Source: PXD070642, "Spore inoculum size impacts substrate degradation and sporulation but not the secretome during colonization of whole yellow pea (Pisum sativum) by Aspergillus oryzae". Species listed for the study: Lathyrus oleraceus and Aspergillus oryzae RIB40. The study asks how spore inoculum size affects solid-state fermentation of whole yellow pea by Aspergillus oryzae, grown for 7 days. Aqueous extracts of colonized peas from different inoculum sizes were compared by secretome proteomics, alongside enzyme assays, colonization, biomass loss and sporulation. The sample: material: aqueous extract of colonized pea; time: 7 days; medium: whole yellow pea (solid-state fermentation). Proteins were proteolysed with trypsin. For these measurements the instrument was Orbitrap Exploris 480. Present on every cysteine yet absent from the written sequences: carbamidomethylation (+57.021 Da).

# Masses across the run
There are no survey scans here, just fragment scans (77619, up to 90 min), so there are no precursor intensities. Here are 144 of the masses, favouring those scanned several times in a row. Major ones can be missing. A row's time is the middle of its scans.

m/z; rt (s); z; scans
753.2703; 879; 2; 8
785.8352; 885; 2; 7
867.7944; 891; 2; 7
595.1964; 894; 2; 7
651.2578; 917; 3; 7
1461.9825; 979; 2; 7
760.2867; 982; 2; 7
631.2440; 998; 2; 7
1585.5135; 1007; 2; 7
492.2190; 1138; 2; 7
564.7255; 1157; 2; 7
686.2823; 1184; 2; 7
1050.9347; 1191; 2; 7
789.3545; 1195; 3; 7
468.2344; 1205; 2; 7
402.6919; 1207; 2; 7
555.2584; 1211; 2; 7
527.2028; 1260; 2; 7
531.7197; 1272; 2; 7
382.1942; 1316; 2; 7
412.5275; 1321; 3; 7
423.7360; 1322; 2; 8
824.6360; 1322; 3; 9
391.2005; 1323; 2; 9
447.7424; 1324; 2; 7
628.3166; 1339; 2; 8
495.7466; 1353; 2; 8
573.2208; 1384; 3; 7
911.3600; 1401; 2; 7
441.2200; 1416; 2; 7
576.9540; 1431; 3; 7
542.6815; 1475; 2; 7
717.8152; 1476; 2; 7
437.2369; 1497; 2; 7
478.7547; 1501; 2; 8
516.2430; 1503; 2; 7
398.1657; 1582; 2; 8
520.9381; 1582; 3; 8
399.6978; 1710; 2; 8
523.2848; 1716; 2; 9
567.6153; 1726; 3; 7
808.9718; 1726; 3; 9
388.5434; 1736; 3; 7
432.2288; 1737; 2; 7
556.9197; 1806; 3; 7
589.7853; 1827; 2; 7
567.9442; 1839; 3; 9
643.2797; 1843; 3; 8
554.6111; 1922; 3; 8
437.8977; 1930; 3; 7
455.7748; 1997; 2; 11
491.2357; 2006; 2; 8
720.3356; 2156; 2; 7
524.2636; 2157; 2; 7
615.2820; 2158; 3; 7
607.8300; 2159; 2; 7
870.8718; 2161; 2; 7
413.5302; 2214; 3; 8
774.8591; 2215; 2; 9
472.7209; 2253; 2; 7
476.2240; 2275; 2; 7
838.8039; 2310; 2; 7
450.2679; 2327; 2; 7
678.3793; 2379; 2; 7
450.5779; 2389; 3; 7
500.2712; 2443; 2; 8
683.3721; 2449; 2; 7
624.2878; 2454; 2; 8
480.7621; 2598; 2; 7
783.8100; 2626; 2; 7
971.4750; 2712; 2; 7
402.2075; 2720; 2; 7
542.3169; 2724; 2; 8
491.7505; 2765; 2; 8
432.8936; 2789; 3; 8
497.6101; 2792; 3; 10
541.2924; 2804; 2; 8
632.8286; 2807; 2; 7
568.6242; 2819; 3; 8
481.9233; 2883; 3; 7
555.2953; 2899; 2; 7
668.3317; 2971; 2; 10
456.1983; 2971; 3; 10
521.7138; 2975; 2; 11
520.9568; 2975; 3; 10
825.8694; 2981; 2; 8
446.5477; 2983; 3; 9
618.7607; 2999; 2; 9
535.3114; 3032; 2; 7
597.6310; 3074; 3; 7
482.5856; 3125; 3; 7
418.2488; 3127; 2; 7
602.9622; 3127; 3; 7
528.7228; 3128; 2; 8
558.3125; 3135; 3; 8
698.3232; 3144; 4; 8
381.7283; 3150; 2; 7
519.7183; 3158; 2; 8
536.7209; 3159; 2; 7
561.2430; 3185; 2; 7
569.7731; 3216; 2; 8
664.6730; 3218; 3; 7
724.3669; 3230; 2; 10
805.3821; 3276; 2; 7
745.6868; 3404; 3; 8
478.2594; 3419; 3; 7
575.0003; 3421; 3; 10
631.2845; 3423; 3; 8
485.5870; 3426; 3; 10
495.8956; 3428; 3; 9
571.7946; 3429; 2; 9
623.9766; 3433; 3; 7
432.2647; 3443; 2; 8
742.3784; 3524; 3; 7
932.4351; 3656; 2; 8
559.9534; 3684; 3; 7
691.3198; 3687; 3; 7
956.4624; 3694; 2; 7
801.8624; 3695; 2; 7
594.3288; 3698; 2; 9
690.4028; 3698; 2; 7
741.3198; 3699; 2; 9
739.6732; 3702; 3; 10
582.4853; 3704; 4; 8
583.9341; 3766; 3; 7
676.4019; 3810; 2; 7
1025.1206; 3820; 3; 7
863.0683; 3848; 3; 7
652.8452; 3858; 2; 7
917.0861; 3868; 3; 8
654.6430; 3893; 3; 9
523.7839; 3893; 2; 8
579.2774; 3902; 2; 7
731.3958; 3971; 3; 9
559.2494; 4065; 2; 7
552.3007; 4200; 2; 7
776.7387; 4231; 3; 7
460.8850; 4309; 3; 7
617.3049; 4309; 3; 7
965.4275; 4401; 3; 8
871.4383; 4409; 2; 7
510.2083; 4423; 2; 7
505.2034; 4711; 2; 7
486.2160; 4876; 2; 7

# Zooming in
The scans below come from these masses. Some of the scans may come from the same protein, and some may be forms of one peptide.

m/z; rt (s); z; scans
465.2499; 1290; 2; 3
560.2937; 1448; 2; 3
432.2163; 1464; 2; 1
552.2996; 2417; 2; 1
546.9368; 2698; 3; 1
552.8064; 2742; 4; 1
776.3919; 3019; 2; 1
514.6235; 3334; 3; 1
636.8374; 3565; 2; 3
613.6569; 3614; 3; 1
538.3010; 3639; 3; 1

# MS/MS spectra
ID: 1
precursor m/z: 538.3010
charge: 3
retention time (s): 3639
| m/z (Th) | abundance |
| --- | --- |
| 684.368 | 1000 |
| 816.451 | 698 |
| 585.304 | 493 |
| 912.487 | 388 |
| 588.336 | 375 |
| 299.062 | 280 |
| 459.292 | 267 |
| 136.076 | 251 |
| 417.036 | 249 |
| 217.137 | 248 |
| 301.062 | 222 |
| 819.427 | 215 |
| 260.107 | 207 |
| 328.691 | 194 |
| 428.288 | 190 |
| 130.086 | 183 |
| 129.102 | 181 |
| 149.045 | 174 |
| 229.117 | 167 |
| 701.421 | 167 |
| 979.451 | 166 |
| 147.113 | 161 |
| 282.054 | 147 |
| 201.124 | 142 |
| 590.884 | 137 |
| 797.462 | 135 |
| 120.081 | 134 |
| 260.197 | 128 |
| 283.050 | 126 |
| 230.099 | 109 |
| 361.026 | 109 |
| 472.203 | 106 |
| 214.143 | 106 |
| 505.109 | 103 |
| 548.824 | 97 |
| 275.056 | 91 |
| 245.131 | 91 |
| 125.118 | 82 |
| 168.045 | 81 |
Leading candidate: ALRDEVIDLEAAGIK (0.99)
Labelled peaks: y1-H2O = 129.102; y1-NH3 = 130.086; y1 = 147.113; EV-CO internal = 201.124; EV internal = 229.117; y2 = 260.197; y5 = 459.292; b5 = 585.304; y6 = 588.336; b6 = 684.368; y7 = 701.421; b7 = 797.462; y8 = 816.451; b8 = 912.487

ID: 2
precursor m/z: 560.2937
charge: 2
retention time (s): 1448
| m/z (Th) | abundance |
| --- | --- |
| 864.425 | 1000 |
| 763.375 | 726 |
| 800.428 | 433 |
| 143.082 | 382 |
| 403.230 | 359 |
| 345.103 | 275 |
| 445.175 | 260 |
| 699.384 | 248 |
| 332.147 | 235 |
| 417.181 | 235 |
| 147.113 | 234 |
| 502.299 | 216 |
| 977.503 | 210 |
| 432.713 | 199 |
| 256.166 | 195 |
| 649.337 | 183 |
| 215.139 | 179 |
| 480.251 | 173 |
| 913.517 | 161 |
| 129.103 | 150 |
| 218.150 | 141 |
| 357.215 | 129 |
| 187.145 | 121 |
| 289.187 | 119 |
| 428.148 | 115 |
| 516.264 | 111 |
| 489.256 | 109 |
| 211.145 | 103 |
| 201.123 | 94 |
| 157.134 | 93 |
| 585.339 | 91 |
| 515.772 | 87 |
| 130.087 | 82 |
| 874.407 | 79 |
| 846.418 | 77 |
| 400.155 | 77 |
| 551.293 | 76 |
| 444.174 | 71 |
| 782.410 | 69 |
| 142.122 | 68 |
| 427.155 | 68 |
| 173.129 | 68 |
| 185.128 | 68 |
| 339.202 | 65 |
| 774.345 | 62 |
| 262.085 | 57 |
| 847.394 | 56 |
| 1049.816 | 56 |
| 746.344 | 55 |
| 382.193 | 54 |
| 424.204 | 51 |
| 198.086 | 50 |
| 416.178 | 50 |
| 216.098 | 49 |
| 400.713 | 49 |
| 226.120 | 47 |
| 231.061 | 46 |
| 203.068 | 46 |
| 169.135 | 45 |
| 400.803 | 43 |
Leading candidate: AALTNM(+15.99)VNAAK (0.99)
Labelled peaks: y1-H2O = 129.103; y1-NH3 = 130.087; b2 = 143.082; y1 = 147.113; AL-CO internal = 157.134; AL internal = 185.128; LT-CO internal = 187.145; TN-H2O internal = 198.086; y2-NH3 = 201.123; LT internal = 215.139; TN internal = 216.098; y2 = 218.150; b3 = 256.166; NM(+15.99) internal = 262.085; y3 = 289.187; b4-H2O = 339.202; b4 = 357.215; y7++ = 382.193; y4 = 403.230; y8-NH3++ = 424.204; y8++ = 432.713; y9-H2O++ = 480.251; y9++ = 489.256; y5 = 502.299; y10-H2O++ = 515.772; y10-NH3++ = 516.264; p-H2O++ = 551.293; y6-CH4SO = 585.339; y6 = 649.337; y7-NH3 = 746.344; y7 = 763.375; y8-CH4SO = 800.428; y8-H2O = 846.418; y8-NH3 = 847.394; y8 = 864.425; y9 = 977.503

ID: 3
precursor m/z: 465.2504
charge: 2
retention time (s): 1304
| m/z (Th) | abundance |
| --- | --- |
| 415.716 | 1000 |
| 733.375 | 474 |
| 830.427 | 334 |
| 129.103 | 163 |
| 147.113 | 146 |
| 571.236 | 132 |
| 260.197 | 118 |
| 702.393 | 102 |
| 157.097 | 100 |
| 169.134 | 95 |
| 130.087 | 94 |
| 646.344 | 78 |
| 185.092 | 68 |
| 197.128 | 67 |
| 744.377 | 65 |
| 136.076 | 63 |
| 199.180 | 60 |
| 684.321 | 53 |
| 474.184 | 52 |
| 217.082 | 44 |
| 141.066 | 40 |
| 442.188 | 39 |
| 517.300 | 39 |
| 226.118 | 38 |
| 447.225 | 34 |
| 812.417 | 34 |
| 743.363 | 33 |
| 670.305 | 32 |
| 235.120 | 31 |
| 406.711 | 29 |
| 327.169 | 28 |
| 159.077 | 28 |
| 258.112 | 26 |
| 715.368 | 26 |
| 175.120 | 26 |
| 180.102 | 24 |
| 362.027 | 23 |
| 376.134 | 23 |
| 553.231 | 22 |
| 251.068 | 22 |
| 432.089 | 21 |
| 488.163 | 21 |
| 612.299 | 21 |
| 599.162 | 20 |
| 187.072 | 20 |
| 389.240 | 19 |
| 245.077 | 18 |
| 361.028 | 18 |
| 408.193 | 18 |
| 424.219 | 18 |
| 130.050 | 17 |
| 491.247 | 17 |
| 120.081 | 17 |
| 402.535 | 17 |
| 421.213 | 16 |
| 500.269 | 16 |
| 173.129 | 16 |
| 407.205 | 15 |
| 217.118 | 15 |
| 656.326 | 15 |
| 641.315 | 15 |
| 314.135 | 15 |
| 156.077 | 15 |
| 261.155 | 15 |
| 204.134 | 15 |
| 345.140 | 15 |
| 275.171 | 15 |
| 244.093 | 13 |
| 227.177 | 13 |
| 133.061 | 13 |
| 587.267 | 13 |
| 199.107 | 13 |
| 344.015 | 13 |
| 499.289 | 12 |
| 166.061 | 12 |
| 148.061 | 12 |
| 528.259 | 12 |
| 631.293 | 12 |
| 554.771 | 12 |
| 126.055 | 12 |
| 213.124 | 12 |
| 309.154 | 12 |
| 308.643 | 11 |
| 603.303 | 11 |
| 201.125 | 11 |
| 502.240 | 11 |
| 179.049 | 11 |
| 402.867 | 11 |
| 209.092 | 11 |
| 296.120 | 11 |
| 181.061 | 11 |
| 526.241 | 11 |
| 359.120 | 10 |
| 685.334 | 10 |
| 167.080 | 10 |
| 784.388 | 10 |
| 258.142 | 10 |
Leading candidate: VPSEQEIK (0.99)
Labelled peaks: y1-H2O = 129.103; y1-NH3 = 130.087; y1 = 147.113; PS-CO internal = 157.097; PS-H2O internal = 167.080; a2 = 169.134; PS internal = 185.092; b2 = 197.128; SE internal = 217.082; y2 = 260.197; PSE internal = 314.135; SEQ internal = 345.140; y3 = 389.240; y7-H2O++ = 406.711; y7-NH3++ = 407.205; y7++ = 415.716; SEQE internal = 474.184; y4-H2O = 499.289; y4-NH3 = 500.269; y4 = 517.300; PSEQE internal = 571.236; y5 = 646.344; b6 = 670.305; PSEQEI internal = 684.321; y6-H2O = 715.368; y6 = 733.375; y7-H2O = 812.417; y7 = 830.427

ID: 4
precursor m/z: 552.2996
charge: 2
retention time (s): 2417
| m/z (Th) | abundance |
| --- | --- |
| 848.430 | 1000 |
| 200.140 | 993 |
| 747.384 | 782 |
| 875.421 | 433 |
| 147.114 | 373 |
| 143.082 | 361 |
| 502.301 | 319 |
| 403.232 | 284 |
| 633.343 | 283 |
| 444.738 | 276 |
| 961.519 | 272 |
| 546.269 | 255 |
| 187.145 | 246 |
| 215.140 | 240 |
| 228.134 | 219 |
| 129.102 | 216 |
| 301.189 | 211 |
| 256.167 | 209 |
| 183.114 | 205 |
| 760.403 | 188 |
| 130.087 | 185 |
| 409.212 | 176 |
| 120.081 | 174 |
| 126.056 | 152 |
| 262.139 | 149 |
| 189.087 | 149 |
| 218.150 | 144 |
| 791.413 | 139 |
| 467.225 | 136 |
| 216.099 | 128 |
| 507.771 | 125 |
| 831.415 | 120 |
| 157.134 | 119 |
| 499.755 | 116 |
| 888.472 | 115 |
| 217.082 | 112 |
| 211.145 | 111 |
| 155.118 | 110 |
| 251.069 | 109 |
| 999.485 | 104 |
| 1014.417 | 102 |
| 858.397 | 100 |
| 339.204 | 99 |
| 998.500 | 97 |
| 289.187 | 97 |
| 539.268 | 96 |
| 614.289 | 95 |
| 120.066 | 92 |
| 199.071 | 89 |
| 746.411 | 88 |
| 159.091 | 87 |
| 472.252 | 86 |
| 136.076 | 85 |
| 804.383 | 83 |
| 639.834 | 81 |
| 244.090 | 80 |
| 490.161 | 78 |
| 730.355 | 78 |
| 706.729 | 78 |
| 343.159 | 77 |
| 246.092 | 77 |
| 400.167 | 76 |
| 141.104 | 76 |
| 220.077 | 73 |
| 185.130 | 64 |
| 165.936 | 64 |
Against scan 2, the neutral mass is about 15.99 Da lighter. The peaks in common include scan 2's b2, b3, y1, y2, y3, y4 and y5. Moved by the same mass: that scan's y6 to 633.343, y7 to 747.384, y8 to 848.430, y9 to 961.519.
Leading candidate: AALTNMVNAAK (0.99)
Labelled peaks: y1-H2O = 129.102; y1-NH3 = 130.087; b2 = 143.082; y1 = 147.114; y2-H2O = 200.140; y2 = 218.150; b3 = 256.167; y3 = 289.187; b4-H2O = 339.204; y4 = 403.232; y5 = 502.301; y10-H2O++ = 507.771; y6 = 633.343; y7-NH3 = 730.355; y7 = 747.384; y8-NH3 = 831.415; y8 = 848.430; y9 = 961.519

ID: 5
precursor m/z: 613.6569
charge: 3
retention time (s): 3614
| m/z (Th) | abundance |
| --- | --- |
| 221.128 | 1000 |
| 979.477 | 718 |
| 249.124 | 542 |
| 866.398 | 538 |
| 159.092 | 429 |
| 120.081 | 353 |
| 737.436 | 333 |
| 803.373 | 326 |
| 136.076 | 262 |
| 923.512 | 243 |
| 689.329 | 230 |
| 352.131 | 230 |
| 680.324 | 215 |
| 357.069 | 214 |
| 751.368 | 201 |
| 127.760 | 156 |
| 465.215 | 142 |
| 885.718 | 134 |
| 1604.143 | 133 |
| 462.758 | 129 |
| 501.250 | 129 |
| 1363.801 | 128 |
Leading candidate: LRPEQLWINPDCGLK (0.90)
Labelled peaks: imm(W) = 159.092; y6 = 689.329; b6 = 737.436; y7 = 803.373; b7 = 923.512

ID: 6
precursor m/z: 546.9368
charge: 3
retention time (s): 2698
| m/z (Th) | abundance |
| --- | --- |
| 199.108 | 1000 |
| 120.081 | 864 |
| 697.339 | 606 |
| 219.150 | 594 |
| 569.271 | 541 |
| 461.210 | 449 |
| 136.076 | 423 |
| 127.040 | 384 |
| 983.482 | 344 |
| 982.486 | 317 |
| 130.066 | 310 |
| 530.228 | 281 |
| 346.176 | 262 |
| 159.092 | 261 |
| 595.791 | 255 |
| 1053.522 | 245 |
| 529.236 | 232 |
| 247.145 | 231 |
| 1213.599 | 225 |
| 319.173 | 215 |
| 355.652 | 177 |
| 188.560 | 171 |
Leading candidate: VFTTHAWVQSYGSR (0.99)
Labelled peaks: imm(F) = 120.081; imm(Y) = 136.076; imm(W) = 159.092; a2 = 219.150; b2 = 247.145; y3 = 319.173; y5 = 569.271; y10++ = 595.791; y6 = 697.339; y8 = 982.486; y8 iso1 = 983.482; y9 = 1053.522

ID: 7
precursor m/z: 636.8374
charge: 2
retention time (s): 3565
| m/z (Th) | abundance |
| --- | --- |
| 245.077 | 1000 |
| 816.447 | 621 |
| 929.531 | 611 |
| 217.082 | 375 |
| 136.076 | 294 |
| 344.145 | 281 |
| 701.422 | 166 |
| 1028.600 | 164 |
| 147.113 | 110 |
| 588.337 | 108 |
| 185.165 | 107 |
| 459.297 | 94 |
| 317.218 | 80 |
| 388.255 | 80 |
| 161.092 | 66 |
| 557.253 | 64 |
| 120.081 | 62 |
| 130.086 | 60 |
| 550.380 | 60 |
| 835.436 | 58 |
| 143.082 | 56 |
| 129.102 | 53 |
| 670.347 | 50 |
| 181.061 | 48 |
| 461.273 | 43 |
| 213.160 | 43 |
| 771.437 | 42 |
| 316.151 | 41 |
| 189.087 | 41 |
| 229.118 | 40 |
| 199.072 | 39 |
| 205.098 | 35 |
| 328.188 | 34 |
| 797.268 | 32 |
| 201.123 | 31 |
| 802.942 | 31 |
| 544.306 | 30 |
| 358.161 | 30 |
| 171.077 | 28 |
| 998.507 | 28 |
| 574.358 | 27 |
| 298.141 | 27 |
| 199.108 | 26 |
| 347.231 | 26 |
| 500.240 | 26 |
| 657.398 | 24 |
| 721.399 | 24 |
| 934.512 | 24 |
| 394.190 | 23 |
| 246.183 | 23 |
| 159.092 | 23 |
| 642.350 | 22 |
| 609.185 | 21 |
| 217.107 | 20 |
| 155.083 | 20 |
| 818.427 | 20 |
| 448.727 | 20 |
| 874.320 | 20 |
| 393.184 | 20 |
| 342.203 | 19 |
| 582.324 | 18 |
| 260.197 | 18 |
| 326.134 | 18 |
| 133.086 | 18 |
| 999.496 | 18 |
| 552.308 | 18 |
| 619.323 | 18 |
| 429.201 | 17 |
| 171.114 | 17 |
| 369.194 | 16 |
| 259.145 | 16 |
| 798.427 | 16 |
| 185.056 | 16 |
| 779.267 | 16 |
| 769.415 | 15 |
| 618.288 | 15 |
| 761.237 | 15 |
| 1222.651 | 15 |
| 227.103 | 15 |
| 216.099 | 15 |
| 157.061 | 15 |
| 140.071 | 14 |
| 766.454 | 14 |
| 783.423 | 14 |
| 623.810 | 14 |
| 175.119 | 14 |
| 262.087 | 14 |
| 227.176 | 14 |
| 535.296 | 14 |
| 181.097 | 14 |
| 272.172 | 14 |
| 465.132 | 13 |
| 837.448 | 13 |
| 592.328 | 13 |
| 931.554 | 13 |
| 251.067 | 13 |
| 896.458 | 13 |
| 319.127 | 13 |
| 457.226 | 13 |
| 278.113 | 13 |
Against scan 1, the neutral mass is about 340.22 Da lighter. Recurring here: that scan's y1, y2, y5, y6, y7 and y8. Moved by the same mass: scan 1's b5 to 245.077 (b2 here), b6 to 344.145 (b3 here).
Leading candidate: DEVIDLEAAGIK (0.99)
Labelled peaks: y1-H2O = 129.102; y1-NH3 = 130.086; AA internal = 143.082; y1 = 147.113; GI internal = 171.114; VI-CO internal = 185.165; EV-CO internal = 201.123; VI internal = 213.160; a2 = 217.082; EV internal = 229.118; b2 = 245.077; y2 = 260.197; a3 = 316.151; y3 = 317.218; b3-H2O = 326.134; VID internal = 328.188; EVI internal = 342.203; b3 = 344.145; DLE internal = 358.161; y4 = 388.255; DLEA internal = 429.201; b4 = 457.226; y5 = 459.297; y6 = 588.337; y7 = 701.422; y8 = 816.447; y9 = 929.531; y10 = 1028.600

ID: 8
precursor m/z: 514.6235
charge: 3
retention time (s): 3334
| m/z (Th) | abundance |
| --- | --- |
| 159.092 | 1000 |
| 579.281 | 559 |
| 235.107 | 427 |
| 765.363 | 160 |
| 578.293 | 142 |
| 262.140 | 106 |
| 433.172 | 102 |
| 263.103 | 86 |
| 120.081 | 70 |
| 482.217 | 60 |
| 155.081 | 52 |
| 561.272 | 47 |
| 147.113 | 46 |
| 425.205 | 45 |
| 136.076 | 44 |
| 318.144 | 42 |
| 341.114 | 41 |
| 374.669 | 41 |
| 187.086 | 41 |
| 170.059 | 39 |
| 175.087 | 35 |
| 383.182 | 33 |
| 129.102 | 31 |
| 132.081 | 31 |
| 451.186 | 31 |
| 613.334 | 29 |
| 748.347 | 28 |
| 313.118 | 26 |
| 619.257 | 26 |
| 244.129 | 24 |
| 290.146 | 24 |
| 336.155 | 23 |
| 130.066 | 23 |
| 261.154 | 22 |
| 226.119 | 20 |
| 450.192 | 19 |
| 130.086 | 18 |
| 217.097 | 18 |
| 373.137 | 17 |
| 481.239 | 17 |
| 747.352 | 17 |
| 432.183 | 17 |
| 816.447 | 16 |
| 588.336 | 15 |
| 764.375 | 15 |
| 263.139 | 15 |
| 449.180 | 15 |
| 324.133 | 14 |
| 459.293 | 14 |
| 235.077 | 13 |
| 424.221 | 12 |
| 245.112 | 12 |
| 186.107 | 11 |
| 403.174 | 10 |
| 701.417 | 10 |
Relative to scan 1, this peptide measures about 71.03 Da lighter. The peaks in common include scan 1's y1, y5, y6, y7 and y8. Shifted by that mass: that scan's b6 to 613.334 (b5 here).
Leading candidate: LRDEVIDLEAAGIK (0.90)
Labelled peaks: y1-H2O = 129.102; y1-NH3 = 130.086; y1 = 147.113; y5 = 459.293; y6 = 588.336; b5 = 613.334; y7 = 701.417; y8 = 816.447

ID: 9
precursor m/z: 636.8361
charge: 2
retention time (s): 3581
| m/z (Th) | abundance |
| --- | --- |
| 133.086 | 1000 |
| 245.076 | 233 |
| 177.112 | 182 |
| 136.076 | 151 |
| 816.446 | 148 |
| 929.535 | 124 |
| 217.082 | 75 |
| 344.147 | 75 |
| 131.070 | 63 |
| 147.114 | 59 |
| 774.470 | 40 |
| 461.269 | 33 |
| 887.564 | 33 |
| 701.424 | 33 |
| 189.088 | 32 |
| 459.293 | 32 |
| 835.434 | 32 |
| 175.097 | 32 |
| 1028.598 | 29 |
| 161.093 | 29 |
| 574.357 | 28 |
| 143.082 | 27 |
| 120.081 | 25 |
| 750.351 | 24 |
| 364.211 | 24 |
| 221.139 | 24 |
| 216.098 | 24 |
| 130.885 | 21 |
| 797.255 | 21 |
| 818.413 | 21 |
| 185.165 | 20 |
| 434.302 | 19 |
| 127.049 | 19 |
The same precursor as scan 7 and at about the same time. The peaks in common include scan 7's b2, b3, y1, y5, y7, y8, y9 and y10.
Leading candidate: DEVIDLEAAGIK (0.99)
Labelled peaks: y1 = 147.114; a2 = 217.082; b2 = 245.076; b3 = 344.147; y5 = 459.293; y7 = 701.424; y8 = 816.446; y9 = 929.535; y10 = 1028.598

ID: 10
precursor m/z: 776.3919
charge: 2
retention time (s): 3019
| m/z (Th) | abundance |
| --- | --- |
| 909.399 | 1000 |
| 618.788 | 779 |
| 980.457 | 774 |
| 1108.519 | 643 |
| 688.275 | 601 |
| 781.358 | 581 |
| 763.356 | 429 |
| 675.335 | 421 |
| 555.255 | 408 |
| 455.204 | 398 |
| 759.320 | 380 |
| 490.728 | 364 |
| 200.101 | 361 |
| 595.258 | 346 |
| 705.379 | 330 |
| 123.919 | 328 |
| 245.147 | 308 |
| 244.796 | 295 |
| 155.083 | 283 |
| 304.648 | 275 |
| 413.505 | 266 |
Leading candidate: DDVHQSVQAQQLAL (0.99)
Labelled peaks: b8++ = 455.204; b9++ = 490.728; b5 = 595.258; b11++ = 618.788; b12++ = 675.335; b7-H2O = 763.356; b7 = 781.358; b8 = 909.399; b9 = 980.457; b10 = 1108.519

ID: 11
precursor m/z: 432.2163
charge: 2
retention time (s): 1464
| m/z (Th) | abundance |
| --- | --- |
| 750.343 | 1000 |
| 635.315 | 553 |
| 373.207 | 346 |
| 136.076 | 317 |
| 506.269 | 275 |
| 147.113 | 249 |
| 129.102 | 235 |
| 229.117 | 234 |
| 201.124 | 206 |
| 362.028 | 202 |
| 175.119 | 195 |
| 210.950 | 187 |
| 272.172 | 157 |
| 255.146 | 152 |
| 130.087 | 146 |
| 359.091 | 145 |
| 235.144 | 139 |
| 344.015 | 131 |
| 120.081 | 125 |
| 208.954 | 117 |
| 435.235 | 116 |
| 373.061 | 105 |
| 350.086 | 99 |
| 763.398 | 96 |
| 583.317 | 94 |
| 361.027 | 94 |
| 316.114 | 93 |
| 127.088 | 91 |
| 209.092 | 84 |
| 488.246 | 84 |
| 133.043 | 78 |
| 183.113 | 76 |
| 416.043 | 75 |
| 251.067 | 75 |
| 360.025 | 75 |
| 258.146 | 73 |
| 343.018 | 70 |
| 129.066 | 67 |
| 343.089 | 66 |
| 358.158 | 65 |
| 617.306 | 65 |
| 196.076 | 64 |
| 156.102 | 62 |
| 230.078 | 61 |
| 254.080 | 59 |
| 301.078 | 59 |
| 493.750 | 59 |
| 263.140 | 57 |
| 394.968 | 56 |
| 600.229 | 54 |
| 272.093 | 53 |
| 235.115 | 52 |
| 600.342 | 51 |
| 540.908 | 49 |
Leading candidate: IDEAYPR (0.99)
Labelled peaks: imm(Y) = 136.076; y1 = 175.119; a2 = 201.124; b2 = 229.117; y2-NH3 = 255.146; y2 = 272.172; DEA internal = 316.114; b3 = 358.158; y3 = 435.235; y4 = 506.269; y5-H2O = 617.306; y5 = 635.315; y6 = 750.343

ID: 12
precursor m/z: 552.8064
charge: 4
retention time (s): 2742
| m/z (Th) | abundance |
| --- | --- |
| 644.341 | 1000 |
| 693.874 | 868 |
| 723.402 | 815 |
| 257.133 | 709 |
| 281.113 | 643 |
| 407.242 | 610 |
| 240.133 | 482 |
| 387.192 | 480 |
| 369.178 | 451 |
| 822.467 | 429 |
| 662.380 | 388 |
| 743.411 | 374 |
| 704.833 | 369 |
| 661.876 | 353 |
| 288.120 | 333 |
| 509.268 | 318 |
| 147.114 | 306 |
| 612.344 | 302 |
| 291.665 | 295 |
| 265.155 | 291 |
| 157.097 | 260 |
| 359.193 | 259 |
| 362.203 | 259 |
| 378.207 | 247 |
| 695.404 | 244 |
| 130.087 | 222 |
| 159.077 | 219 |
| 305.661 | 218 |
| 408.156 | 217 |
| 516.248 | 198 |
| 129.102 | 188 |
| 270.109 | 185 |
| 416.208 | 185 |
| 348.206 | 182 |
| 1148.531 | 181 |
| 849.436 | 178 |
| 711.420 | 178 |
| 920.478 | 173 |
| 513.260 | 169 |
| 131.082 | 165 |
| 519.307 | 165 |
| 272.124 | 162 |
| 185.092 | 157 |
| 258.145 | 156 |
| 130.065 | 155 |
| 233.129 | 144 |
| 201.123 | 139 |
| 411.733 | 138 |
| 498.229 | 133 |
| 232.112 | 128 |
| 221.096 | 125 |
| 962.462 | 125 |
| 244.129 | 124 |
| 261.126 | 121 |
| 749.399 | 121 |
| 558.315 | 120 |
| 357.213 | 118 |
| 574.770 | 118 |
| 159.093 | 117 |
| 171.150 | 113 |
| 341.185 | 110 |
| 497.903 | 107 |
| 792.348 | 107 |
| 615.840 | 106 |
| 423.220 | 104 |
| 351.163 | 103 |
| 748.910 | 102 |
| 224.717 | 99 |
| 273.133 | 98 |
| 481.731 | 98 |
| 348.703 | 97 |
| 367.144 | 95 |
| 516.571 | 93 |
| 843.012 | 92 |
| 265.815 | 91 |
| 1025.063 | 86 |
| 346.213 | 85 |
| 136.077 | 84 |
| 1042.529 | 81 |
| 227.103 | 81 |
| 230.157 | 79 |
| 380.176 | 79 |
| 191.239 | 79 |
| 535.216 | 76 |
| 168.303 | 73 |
Leading candidate: CVRPPIVVGDISRPAPM(+15.99)TVK (0.90)
Labelled peaks: y1-H2O = 129.102; y1-NH3 = 130.087; y1 = 147.114; a2 = 232.112; b4++ = 257.133; VGD internal = 272.124; b5++ = 305.661; b6++ = 362.203; b7++ = 411.733; b3 = 416.208; b4 = 513.260; y10++ = 558.315; y12-CH4SO++ = 612.344; y11++ = 615.840; y12++ = 644.341; y13-CH4SO++ = 661.876; y13-CH4SO++ iso1 = 662.380; y13++ = 693.874; a6 = 695.404; b6 = 723.402; y14++ = 743.411; b7 = 822.467

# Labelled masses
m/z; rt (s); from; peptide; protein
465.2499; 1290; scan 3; VPSEQEIK; 5-methyltetrahydropteroyltriglutamate--homocysteine S-methyltransferase (Q2UGH7)
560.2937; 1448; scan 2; AALTNM(+15.99)VNAAK; 5-methyltetrahydropteroyltriglutamate--homocysteine S-methyltransferase (Q2UGH7)
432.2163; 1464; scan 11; IDEAYPR; 5-methyltetrahydropteroyltriglutamate--homocysteine S-methyltransferase (Q2UGH7)
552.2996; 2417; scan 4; AALTNMVNAAK; 5-methyltetrahydropteroyltriglutamate--homocysteine S-methyltransferase (Q2UGH7)
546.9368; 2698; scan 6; VFTTHAWVQSYGSR; 5-methyltetrahydropteroyltriglutamate--homocysteine S-methyltransferase (Q2UGH7)
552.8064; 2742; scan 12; CVRPPIVVGDISRPAPM(+15.99)TVK; 5-methyltetrahydropteroyltriglutamate--homocysteine S-methyltransferase (Q2UGH7)
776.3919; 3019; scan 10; DDVHQSVQAQQLAL; 5-methyltetrahydropteroyltriglutamate--homocysteine S-methyltransferase (Q2UGH7)
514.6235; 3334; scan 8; LRDEVIDLEAAGIK; 5-methyltetrahydropteroyltriglutamate--homocysteine S-methyltransferase (Q2UGH7)
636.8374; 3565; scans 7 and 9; DEVIDLEAAGIK; 5-methyltetrahydropteroyltriglutamate--homocysteine S-methyltransferase (Q2UGH7)
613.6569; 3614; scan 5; LRPEQLWINPDCGLK; 5-methyltetrahydropteroyltriglutamate--homocysteine S-methyltransferase (Q2UGH7)
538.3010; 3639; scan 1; ALRDEVIDLEAAGIK; 5-methyltetrahydropteroyltriglutamate--homocysteine S-methyltransferase (Q2UGH7)

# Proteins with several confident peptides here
- Scans 1, 2, 3, 4, 5, 6, 7, 8, 9, 10, 11 and 12: 10 peptides of 5-methyltetrahydropteroyltriglutamate--homocysteine S-methyltransferase (AO090023000837, Q2UGH7). These scans cover residues 519-552, 583-611, 696-702, 716-723, 733-747 and 756-766 of its 774 residues.